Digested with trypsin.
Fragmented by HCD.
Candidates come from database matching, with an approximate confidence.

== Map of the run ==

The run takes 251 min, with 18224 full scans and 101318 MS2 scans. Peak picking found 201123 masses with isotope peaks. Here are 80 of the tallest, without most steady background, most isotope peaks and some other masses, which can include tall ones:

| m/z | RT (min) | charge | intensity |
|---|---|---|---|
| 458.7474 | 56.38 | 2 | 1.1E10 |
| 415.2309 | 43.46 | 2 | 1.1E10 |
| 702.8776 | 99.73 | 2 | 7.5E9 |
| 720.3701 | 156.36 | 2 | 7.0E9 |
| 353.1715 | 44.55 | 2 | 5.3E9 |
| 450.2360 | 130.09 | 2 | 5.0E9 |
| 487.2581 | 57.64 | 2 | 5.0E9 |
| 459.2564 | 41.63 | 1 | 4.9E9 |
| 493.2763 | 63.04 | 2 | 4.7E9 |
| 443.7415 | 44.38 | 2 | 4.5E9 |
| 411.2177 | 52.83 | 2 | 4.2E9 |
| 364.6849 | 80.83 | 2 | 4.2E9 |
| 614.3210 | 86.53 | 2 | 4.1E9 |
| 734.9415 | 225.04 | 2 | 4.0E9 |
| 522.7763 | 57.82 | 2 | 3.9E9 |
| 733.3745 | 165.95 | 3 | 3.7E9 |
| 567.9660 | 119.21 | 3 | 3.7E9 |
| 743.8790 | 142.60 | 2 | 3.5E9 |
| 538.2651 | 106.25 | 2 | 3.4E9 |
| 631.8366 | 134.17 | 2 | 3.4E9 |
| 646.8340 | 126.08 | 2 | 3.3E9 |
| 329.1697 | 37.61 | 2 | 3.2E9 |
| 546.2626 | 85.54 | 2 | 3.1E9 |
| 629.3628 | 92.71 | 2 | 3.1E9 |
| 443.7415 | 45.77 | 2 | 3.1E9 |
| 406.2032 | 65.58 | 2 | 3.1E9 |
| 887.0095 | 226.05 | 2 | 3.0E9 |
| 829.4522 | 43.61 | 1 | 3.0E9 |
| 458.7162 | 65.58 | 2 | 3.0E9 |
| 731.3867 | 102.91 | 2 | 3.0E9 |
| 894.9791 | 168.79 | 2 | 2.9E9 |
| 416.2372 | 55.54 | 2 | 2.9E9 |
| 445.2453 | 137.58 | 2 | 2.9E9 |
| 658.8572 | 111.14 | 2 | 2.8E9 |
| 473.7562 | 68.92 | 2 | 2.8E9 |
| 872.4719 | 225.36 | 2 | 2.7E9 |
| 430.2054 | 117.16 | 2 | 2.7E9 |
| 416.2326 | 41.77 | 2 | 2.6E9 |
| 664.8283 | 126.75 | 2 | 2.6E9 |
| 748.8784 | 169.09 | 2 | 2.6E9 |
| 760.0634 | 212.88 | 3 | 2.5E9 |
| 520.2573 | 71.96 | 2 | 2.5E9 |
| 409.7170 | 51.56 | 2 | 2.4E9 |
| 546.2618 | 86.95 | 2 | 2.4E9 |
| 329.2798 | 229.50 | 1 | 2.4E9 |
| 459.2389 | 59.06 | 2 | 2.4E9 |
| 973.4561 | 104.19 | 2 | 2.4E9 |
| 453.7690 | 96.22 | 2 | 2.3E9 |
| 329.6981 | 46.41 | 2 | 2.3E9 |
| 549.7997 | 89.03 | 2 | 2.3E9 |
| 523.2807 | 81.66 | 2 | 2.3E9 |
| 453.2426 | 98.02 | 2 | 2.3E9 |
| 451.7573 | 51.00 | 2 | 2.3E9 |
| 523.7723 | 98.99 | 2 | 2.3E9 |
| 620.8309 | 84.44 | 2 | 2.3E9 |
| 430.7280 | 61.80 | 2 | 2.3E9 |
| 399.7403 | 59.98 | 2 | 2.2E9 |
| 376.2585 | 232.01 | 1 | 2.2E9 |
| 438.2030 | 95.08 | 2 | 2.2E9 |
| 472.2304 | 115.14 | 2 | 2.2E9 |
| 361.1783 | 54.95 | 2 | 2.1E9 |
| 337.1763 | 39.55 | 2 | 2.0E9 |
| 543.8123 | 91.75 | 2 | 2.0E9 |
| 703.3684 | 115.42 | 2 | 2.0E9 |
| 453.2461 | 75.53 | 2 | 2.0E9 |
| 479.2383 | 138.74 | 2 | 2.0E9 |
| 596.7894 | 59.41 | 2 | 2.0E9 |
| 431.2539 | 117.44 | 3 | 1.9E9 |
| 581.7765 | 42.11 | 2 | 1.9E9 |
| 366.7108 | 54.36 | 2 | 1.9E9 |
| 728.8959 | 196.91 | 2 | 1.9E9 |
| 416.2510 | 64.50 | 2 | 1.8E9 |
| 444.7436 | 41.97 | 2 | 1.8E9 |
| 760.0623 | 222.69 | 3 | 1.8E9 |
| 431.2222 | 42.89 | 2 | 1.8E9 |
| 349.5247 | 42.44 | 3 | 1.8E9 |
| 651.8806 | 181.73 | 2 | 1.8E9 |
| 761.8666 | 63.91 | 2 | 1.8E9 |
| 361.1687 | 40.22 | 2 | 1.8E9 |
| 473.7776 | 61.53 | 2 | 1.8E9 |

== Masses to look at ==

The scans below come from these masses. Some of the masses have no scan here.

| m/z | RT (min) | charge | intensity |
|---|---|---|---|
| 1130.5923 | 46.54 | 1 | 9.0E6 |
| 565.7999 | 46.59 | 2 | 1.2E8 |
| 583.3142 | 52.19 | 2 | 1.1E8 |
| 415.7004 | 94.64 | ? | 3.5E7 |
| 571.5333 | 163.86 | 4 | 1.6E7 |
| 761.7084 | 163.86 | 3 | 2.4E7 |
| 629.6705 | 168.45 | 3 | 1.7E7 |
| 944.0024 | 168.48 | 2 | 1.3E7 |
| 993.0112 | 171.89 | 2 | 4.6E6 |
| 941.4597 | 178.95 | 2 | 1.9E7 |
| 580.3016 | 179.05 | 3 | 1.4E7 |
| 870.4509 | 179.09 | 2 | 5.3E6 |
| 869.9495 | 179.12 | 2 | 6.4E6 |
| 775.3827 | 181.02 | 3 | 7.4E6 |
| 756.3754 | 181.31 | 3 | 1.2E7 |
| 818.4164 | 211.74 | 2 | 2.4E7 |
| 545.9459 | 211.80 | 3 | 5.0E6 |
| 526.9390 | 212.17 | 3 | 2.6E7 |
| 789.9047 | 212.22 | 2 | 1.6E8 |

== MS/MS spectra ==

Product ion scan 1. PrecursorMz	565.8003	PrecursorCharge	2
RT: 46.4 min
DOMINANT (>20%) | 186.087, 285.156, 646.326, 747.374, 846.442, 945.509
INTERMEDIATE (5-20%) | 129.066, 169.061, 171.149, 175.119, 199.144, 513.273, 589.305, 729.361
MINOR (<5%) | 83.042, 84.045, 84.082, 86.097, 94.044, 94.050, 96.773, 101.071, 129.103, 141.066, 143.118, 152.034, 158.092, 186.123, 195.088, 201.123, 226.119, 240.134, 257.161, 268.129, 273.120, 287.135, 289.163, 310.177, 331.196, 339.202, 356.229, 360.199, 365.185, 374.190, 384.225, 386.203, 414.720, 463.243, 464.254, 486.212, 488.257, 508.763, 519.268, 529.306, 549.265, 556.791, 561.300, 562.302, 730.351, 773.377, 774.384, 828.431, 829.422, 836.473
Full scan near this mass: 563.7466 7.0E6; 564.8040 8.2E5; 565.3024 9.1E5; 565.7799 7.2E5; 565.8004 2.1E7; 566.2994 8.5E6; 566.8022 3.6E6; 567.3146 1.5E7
ID: GQVVTGTQANR
Assignment confidence: high, 99%
Alternatives: none found
Fragment assignments:
b2 186.087
y7 747.374
y8 846.442
b3 285.156
y6 646.326
y9 945.509
b2-NH3 169.061
y1 175.119
int VV-CO 171.149
y5 589.305
int VV 199.144
y7-H2O 729.361
b4 384.225
Q immonium 101.071
y3 360.199
y4 488.257
a4 356.229
Q-NH3 immonium 84.045
y9-H2O++ 464.254
p-H2O++ 556.791
y7-H2O++ 365.185
y8-NH3 829.422
a2 158.092
y8-H2O++ 414.720
b3-NH3 268.129
int GTQ 287.135
a3 257.161
y7++ 374.190
y8-H2O 828.431
y2 289.163
int VT 201.123
y7-NH3 730.351

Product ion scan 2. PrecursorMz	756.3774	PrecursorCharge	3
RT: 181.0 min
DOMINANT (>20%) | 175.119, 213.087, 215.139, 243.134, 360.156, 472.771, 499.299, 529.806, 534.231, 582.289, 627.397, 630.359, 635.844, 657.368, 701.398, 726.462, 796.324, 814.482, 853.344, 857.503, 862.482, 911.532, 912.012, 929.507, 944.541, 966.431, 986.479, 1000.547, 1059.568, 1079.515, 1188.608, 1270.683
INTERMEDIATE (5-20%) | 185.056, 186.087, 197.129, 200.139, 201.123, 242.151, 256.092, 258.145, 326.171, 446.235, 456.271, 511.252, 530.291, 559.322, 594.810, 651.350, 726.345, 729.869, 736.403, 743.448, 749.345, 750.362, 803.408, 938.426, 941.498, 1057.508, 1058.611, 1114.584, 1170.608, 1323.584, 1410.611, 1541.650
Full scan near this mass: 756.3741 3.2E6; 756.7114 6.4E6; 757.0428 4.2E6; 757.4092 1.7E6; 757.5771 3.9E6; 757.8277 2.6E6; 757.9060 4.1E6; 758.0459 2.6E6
ID: RFDDFDGLLDDSMIKPVQR
Assignment confidence: fairly high, 90%
Alternatives: none found
Fragment assignments:
y4 499.299
b8 966.431
y5 627.397
y1 175.119
b7 853.344
y10 1188.608
b9 1079.515
b6 796.324
b4 534.231
p-H2O+++ 750.362
y11++ 651.350
y10-H2O 1170.608
y10++ 594.810
y13++ 736.403

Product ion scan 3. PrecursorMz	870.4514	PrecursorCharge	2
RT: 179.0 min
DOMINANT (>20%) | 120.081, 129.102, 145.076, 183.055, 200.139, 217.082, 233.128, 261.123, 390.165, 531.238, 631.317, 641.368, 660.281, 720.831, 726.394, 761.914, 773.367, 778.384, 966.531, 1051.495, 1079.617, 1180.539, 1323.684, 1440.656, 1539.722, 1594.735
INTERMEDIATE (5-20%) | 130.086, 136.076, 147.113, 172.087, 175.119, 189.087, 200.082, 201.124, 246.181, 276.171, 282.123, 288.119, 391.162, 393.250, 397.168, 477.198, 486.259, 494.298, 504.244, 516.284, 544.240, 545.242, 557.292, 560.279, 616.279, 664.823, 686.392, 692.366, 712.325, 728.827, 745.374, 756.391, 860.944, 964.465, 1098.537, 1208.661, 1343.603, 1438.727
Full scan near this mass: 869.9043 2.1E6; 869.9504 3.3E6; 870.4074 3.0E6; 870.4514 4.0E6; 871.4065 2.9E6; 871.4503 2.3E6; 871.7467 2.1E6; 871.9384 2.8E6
ID: TDGKEELPLDFTFVK selected as M+1
Assignment confidence: high, 99%
Alternatives: none found
Fragment assignments:
y8 966.531
y1-H2O 129.102
b7 773.367
F immonium 120.081
y13++ 761.914
b2 217.082
b5 531.238
y9 1079.617
y5 641.368
b6 660.281
y1 147.113
y10 1208.661
y3 393.250
y2 246.181
y4 494.298
y6 756.391
y1-NH3 130.086
b10 1098.537
p-H2O++ 860.944
b12-H2O++ 664.823
a7 745.374
a2 189.087

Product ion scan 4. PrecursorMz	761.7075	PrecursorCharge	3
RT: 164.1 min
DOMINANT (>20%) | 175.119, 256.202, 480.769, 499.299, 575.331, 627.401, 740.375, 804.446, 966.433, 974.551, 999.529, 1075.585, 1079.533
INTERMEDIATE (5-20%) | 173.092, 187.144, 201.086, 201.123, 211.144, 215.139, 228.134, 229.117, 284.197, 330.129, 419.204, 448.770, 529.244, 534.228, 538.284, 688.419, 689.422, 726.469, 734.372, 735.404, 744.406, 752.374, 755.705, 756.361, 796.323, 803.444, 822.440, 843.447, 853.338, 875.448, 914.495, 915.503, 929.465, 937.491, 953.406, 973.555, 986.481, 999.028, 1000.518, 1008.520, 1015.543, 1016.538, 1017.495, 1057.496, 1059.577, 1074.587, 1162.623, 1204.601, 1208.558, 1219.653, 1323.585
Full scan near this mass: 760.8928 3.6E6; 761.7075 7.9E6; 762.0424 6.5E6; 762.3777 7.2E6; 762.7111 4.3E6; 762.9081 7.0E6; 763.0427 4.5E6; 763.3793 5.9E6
Against scan 2, this peptide measures about 15.99 Da heavier. The peaks in common include that scan's b4, b6, b7, b8, b9, y1, y4 and y5. Moved by the same mass, divided by the ion's charge: that scan's y10 to 1204.601, y13++ to 744.406.
ID: RFDDFDGLLDDSM(+15.99)IKPVQR
Assignment confidence: high, 99%
Alternatives: none found
Fragment assignments:
p-CH4SO+++ 740.375
y4 499.299
b8 966.433
y1 175.119
y8 974.551
b9 1079.533
y5 627.401
b7 853.338
b6 796.323
p-H2O+++ 755.705
b4 534.228
y13-H2O++ 735.404
y13++ 744.406
y15++ 875.448
y10 1204.601
b3 419.204
int GLL 284.197
y15-CH4SO++ 843.447

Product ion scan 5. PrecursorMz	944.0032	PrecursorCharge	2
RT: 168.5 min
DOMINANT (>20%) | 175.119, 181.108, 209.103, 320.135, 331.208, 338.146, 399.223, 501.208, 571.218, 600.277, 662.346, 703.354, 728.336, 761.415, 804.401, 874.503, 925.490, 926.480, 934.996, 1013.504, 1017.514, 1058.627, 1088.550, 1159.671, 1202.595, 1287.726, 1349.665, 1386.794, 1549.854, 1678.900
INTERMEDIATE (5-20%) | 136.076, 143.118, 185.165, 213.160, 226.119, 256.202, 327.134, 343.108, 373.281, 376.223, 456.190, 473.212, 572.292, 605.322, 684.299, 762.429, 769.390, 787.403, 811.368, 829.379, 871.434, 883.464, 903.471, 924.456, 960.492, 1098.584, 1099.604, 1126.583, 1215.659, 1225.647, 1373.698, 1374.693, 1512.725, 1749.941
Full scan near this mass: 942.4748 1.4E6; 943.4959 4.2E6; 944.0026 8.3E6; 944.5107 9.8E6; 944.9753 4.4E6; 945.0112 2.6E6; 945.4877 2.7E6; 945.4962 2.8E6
ID: HAEYVQTLALVGTSLER
Assignment confidence: high, 99%
Alternatives: none found
Fragment assignments:
b2 209.103
y12 1287.726
b5 600.277
y6 662.346
y15 1678.900
p-H2O++ 934.996
b4 501.208
y11 1159.671
b3 338.146
y13 1386.794
y1 175.119
b3-H2O 320.135
y7 761.415
y14 1549.854
y8 874.503
y10 1058.627
b6 728.336
a2 181.108
b9 1013.504
Y immonium 136.076
b11 1225.647
int LV 213.160
b10 1126.583
y16 1749.941
b7 829.379
a4 473.212
b8-H2O 924.456
b7-H2O 811.368
int LV-CO 185.165
y5 605.322

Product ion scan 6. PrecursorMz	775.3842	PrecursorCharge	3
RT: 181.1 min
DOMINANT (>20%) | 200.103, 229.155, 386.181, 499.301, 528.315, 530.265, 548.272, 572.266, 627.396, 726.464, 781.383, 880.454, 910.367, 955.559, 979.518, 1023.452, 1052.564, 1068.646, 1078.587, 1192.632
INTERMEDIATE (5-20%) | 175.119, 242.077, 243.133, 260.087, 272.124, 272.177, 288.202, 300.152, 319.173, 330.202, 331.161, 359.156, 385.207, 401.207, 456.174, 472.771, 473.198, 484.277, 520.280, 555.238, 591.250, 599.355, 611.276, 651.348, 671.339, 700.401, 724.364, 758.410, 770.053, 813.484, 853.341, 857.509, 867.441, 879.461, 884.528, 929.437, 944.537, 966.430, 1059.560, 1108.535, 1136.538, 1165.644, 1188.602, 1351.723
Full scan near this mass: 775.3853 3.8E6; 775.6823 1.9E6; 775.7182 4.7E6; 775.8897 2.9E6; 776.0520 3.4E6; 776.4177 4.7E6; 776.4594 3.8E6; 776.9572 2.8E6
ID: (+57.02)-RFDDFDGLLDDSMIKPVQR
Assignment confidence: very low, 15%
Alternatives: RFDD(+57.02)FDGLLDDSMIKPVQR - very low, 10%; RFD(+57.02)DFDGLLDDSMIKPVQR - very low, 10%
Localization is not certain.
Fragment assignments, assuming the first:
y4 499.301
b8 1023.452
b7 910.367
y5 627.396
y10 1188.602
y1 175.119
b6 853.341
b4 591.250
b9 1136.538
a9 1108.535
y11++ 651.348
y15++ 867.441

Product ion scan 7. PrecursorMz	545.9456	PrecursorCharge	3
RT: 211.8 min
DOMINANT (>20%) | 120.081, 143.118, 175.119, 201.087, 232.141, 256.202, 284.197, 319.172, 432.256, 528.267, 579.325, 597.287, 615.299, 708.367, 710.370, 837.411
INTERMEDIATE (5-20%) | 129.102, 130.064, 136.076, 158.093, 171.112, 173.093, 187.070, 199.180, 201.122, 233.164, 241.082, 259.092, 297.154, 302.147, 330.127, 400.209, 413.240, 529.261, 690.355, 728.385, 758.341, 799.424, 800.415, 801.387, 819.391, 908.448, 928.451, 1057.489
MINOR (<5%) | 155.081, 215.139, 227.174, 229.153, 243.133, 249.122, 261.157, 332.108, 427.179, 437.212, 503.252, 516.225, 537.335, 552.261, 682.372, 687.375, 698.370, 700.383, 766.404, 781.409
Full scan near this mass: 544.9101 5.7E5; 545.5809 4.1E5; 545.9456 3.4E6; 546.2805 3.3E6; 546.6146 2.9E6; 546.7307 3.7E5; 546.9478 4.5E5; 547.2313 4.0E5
ID: (+57.02)-LLEDSLAEEFLSGR
Assignment confidence: fairly high, 90%
Alternatives: none found
Fragment assignments:
y3 319.172
y5 579.325
y4 432.256
F immonium 120.081
y6 708.367
b5-H2O 597.287
a1 143.118
a2 256.202
b6-H2O 710.370
b5 615.299
y7 837.411
b2 284.197
b4 528.267
y2 232.141
y1 175.119
int AE 201.087
b3 413.240
y8 908.448
b7 799.424
int EE 259.092
b6 728.385
int AE-CO 173.093
y6-H2O 690.355
y3-NH3 302.147
int EE-H2O 241.082
y1-NH3 158.093
int SL 201.122
int AEE 330.127
b1 171.112
int EDS 332.108
a6 700.383
int LE 243.133
int LE-CO 215.139
b7-H2O 781.409

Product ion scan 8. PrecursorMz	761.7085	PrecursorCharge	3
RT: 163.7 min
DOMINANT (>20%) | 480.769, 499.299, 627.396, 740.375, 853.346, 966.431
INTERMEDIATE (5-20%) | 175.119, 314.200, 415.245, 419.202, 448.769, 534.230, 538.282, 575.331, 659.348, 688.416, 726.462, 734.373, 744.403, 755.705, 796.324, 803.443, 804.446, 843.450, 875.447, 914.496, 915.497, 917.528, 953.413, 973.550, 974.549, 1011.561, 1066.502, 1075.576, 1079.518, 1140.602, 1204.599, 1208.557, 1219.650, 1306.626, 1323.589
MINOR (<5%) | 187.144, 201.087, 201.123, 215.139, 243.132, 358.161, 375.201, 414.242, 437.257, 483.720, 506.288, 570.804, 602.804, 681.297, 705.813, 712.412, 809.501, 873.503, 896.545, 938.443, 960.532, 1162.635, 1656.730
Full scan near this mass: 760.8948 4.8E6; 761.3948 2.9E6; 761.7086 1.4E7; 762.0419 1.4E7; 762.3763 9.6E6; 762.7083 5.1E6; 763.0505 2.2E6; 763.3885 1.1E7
The same precursor as scan 4 and at about the same time. Shared peaks include scan 4's b9, y1, y4, y5, y8, y10, y13++ and y15++.
ID: RFDDFDGLLDDSM(+15.99)IKPVQR
Assignment confidence: high, 99%
Alternatives: none found
Fragment assignments:
p-CH4SO+++ 740.375
y4 499.299
b8 966.431
y5 627.396
b7 853.346
b9 1079.518
b6 796.324
y1 175.119
y8 974.549
b4 534.230
p-H2O+++ 755.705
y13++ 744.403
y10 1204.599
b3 419.202
y15++ 875.447
y11++ 659.348
y5++ 314.200
y10-CH4SO 1140.602
y15-CH4SO++ 843.450
y10++ 602.804
a8 938.443
y10-CH4SO++ 570.804
b8++ 483.720
b5 681.297
b14 1656.730

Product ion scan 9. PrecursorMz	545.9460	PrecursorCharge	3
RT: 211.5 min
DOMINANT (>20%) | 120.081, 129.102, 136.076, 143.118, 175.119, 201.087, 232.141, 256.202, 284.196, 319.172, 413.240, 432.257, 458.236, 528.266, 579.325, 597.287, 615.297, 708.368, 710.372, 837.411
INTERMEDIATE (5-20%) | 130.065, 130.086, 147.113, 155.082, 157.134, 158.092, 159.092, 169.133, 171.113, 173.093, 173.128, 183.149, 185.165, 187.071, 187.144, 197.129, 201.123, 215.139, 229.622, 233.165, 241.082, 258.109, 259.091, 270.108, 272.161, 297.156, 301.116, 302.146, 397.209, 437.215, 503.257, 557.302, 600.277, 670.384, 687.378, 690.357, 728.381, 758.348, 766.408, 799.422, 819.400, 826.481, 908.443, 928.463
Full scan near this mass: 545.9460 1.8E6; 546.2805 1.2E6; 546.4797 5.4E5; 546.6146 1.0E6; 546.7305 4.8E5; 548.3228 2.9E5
Same precursor as scan 7 and at about the same time. Shared peaks include scan 7's y1, y2, y3, y4, y5, y6, y7 and y8.
ID: (+57.02)-LLEDSLAEEFLSGR
Assignment confidence: fairly high, 90%
Alternatives: none found
Fragment assignments:
F immonium 120.081
y4 432.257
y5 579.325
y3 319.172
a1 143.118
y6 708.368
a2 256.202
y1 175.119
b5-H2O 597.287
b6-H2O 710.372
b5 615.297
b2 284.196
y7 837.411
b4 528.266
int AE 201.087
y2 232.141
b3 413.240
y8 908.443
b1 171.113
int SL 201.123
b7 799.422
int EE 259.091
int SL-CO 173.128
int AE-CO 173.093
y1-NH3 158.092
b8 928.463
int EE-H2O 241.082
b6 728.381
y7-H2O 819.400
y6-H2O 690.357
int SLA 272.161
y3-NH3 302.146

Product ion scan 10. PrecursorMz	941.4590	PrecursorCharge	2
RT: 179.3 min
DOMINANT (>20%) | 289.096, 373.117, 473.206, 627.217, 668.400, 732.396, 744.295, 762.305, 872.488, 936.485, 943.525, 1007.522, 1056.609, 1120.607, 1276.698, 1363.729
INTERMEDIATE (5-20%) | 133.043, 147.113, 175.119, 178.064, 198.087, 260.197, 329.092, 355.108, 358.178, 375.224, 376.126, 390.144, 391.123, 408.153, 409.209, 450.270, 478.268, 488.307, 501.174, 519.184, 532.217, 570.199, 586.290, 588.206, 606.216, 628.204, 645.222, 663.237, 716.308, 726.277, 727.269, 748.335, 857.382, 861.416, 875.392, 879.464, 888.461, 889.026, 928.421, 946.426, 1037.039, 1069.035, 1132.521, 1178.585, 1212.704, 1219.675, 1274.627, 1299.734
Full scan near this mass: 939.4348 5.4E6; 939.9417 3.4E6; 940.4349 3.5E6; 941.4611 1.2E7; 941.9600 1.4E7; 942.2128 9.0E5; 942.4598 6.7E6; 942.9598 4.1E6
ID: ETC(+57.02)QSGVIAGFPMIDVR selected as M+2
Assignment confidence: high, 99%
Alternatives: none found
Fragment assignments:
b7-H2O 744.295
b3-H2O 373.117
b7 762.305
b5-H2O 588.206
b4-H2O 501.174
C(cam) immonium 133.043
b6-H2O 645.222
b8 875.392
b8-H2O 857.382
b6 663.237
b9 946.426
b5 606.216
b4 519.184
y1 175.119
b9-H2O 928.421
b3 391.123

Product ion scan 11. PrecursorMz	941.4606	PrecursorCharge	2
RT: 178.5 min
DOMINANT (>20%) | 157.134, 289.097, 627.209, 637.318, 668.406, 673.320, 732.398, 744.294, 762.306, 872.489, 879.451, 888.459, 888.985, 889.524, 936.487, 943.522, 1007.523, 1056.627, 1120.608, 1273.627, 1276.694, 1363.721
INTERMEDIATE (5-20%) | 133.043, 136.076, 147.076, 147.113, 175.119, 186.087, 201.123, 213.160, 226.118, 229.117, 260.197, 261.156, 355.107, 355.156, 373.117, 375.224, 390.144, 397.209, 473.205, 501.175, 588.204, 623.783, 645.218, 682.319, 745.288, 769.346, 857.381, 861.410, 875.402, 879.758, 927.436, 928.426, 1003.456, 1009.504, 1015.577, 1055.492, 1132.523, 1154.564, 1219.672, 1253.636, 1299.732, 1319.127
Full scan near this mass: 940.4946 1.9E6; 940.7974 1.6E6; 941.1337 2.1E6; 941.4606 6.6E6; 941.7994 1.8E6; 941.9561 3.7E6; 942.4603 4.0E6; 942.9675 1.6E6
ID: ETC(+57.02)QSGVIAGFPMIDVR selected as M+2
Assignment confidence: low, 60%
Alternatives: none found
Fragment assignments:
b7 762.306
b7-H2O 744.294
y1 175.119
b5-H2O 588.204
b3-H2O 373.117
b4-H2O 501.175
C(cam) immonium 133.043
b9-H2O 928.426
b8 875.402
b11-H2O 1132.523
b7-NH3 745.288
b6-H2O 645.218
b10 1003.456
b8-H2O 857.381

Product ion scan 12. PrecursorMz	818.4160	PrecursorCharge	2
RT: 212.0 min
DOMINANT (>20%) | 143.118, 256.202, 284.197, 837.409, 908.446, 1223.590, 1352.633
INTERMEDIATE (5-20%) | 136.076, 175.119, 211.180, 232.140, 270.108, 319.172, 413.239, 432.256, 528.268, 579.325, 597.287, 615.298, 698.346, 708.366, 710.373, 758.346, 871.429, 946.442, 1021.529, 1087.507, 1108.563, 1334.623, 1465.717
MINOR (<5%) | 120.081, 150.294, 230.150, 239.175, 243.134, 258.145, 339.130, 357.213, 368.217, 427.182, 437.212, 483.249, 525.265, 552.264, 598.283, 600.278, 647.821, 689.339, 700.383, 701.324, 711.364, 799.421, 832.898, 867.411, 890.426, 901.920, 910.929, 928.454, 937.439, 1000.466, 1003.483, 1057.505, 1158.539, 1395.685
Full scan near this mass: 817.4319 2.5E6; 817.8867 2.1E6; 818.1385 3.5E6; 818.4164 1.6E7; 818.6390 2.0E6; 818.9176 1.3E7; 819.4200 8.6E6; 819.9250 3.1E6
The same neutral mass as scan 9, in a different charge state. Recurring here: scan 9's y1, y2, y3, y4, y5, y6, y7 and y8.
ID: (+57.02)-LLEDSLAEEFLSGR
Assignment confidence: medium, 80%
Alternatives: none found
Fragment assignments:
a2 256.202
a1 143.118
y12 1352.633
y8 908.446
b2 284.197
y11 1223.590
y7 837.409
y10 1108.563
y13 1465.717
y9 1021.529
y6 708.366
b5-H2O 597.287
b3 413.239
y3 319.172
y5 579.325
b4 528.268
b5 615.298
y12-H2O 1334.623
b6-H2O 710.373
y1 175.119
y4 432.256
y2 232.140
int LSG 258.145
b7 799.421
F immonium 120.081
int LE 243.134
b8 928.454
b9 1057.505

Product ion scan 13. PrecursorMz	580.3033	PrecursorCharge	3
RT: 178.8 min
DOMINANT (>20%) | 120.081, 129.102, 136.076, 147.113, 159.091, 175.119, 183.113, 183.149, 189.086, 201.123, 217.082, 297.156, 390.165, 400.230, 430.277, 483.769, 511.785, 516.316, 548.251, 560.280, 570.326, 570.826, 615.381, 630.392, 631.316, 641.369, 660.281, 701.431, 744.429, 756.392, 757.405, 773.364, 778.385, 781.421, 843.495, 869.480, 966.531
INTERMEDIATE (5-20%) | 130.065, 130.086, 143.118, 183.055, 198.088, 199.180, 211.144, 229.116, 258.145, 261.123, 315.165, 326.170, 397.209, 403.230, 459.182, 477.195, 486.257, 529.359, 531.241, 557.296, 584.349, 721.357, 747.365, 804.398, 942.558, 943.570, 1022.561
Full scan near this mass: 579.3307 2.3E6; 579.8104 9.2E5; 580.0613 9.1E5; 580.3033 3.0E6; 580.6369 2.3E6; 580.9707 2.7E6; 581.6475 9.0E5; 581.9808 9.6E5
ID: TDGKEELPLDFTFVK
Assignment confidence: high, 99%
Alternatives: none found
Fragment assignments:
y6 756.392
F immonium 120.081
b7 773.364
b6 660.281
y8++ 483.769
y8 966.531
y1-H2O 129.102
y7 869.480
b2 217.082
a2 189.086
int GKE-H2O 297.156
y5 641.369
y1 147.113
int PLD 326.170
int PLDFTF 721.357
b13++ 747.365
int GKE 315.165
y1-NH3 130.086
b5 531.241

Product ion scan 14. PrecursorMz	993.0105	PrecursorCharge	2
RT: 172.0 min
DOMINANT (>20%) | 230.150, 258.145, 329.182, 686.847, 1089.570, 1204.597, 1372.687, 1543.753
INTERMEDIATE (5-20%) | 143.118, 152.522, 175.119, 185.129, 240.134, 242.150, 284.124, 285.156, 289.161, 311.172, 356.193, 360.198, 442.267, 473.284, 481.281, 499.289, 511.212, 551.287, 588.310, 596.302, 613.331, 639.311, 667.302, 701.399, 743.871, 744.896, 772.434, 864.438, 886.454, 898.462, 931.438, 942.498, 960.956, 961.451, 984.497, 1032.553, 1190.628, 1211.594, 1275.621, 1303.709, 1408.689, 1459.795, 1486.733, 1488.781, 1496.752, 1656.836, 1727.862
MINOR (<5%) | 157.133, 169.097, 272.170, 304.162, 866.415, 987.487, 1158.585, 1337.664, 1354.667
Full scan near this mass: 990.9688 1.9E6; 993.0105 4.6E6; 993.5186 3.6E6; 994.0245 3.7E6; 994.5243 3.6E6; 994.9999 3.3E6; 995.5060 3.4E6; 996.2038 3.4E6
ID: (+57.02)-SIAIGNPADGPYAIDIANR
Assignment confidence: low, 50%
Alternatives: none found
Fragment assignments:
y13 1372.687
b3 329.182
y10 1089.570
b2 258.145
y15 1543.753
a2 230.150
y11 1204.597
y13++ 686.847
y5 588.310
y9 1032.553
b4 442.267
y1 175.119
y14 1486.733
y4 473.284
y12 1275.621
y6 701.399
y16 1656.836
int AIGN 356.193
y3 360.198
b6 613.331
int IA 185.129
y17 1727.862
b5 499.289
b6-NH3 596.302
y7 772.434
y2 289.161
int PAD 284.124
p-NH3++ 984.497
b3-H2O 311.172
y17++ 864.438
int AIG 242.150
b5-H2O 481.281
b2-H2O 240.134
y14++ 743.871
int IGN 285.156
y13-H2O 1354.667
int IA-CO 157.133
int PA 169.097

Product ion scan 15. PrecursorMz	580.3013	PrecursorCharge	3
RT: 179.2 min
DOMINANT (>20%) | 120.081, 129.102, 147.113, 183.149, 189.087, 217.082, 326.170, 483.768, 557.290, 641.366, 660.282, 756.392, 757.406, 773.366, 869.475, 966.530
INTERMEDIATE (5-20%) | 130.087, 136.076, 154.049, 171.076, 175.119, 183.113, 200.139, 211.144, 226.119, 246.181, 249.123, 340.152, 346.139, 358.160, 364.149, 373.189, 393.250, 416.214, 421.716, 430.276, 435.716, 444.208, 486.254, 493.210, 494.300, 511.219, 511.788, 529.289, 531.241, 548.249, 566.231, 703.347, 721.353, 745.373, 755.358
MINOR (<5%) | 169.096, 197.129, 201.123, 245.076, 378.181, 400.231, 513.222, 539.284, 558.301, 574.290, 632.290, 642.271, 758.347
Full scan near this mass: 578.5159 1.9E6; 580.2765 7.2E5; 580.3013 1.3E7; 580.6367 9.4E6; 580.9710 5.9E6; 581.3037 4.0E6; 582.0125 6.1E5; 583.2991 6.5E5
The same precursor as scan 13 and at about the same time. Recurring here: scan 13's b6, b7, y1, y5, y6, y7, y8 and y8++.
ID: TDGKEELPLDFTFVK
Assignment confidence: high, 99%
Alternatives: none found
Fragment assignments:
y6 756.392
b7 773.366
y8++ 483.768
b6 660.282
y8 966.530
y7 869.475
int LP-CO 183.149
y1-H2O 129.102
b2 217.082
y5 641.366
int PLD 326.170
a2 189.087
F immonium 120.081
y1 147.113
y2 246.181
int LP 211.144
y3 393.250
y4 494.300
b7-H2O 755.358
y1-NH3 130.087
int DFT 364.149
b5 531.241
a7 745.373
int DFT-H2O 346.139
b8++ 435.716
int GKEE 444.208
int PLDFTF 721.353
int FT 249.123
int DFTF 511.219
b7-H2O++ 378.181
a6 632.290
y3++ 197.129
b6-H2O 642.271
int PLDFT 574.290

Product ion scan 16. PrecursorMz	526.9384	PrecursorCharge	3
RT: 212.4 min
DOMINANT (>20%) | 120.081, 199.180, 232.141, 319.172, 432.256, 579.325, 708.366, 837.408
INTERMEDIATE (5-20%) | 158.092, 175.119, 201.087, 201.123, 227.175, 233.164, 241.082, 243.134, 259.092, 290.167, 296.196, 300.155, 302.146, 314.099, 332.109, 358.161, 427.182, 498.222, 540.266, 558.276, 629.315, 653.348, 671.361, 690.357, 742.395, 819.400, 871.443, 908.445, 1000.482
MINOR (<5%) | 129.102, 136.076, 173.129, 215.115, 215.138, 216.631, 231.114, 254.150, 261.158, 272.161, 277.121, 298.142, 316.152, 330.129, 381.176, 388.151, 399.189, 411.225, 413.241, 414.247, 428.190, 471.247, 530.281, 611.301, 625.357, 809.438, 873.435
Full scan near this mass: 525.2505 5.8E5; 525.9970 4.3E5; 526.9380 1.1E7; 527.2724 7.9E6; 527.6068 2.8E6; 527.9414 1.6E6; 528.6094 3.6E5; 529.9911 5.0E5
Relative to scan 7, this peptide measures about 57.02 Da lighter. Recurring here: scan 7's y1, y2, y3, y4, y5, y6, y7 and y8. Shifted by that mass: scan 7's b2 to 227.175, b4 to 471.247, b5 to 558.276, b6 to 671.361, b7 to 742.395.
ID: LLEDSLAEEFLSGR
Assignment confidence: high, 99%
Alternatives: none found
Fragment assignments:
y3 319.172
y4 432.256
F immonium 120.081
y5 579.325
y6 708.366
a2 199.180
y7 837.408
y2 232.141
int AE 201.087
b2 227.175
y8 908.445
b5 558.276
y1 175.119
b6 671.361
y1-NH3 158.092
int FL-CO 233.164
int EE-H2O 241.082
b7 742.395
int EE 259.092
y7-H2O 819.400
b8 871.443
b9 1000.482
y3-NH3 302.146
y5++ 290.167
int LED 358.161
b5-H2O 540.266
y6-H2O 690.357
int EDS 332.109
b6-H2O 653.348
int SL 201.123
int EDS-H2O 314.099
int LE 243.134
int LE-CO 215.138
b4 471.247
int DSL 316.152
y2-NH3 215.115
y4++ 216.631
int AEE 330.129
int SL-CO 173.129
int SLA 272.161
y4-H2O 414.247
int EF 277.121
a5 530.281
int FL 261.158
int SLA-H2O 254.150

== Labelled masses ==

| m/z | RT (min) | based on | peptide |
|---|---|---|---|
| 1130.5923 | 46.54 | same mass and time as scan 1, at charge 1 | GQVVTGTQANR |
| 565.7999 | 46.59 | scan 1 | GQVVTGTQANR |
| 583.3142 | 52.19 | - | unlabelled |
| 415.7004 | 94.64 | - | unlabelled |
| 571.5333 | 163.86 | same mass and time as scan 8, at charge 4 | RFDDFDGLLDDSM(+15.99)IKPVQR |
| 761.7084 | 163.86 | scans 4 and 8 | RFDDFDGLLDDSM(+15.99)IKPVQR |
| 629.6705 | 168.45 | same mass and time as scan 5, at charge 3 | HAEYVQTLALVGTSLER |
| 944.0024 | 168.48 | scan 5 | HAEYVQTLALVGTSLER |
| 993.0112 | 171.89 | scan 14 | (+57.02)-SIAIGNPADGPYAIDIANR (only a guess) |
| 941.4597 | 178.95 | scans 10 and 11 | ETC(+57.02)QSGVIAGFPMIDVR selected as M+2 |
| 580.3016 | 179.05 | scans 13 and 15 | TDGKEELPLDFTFVK |
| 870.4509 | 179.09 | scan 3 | TDGKEELPLDFTFVK selected as M+1 |
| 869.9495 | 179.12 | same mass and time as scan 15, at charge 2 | TDGKEELPLDFTFVK |
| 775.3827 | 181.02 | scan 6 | (+57.02)-RFDDFDGLLDDSMIKPVQR (only a guess) |
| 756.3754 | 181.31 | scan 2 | RFDDFDGLLDDSMIKPVQR |
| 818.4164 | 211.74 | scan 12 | (+57.02)-LLEDSLAEEFLSGR (uncertain) |
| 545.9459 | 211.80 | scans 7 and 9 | (+57.02)-LLEDSLAEEFLSGR |
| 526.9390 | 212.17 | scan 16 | LLEDSLAEEFLSGR |
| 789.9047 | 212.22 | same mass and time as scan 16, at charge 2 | LLEDSLAEEFLSGR |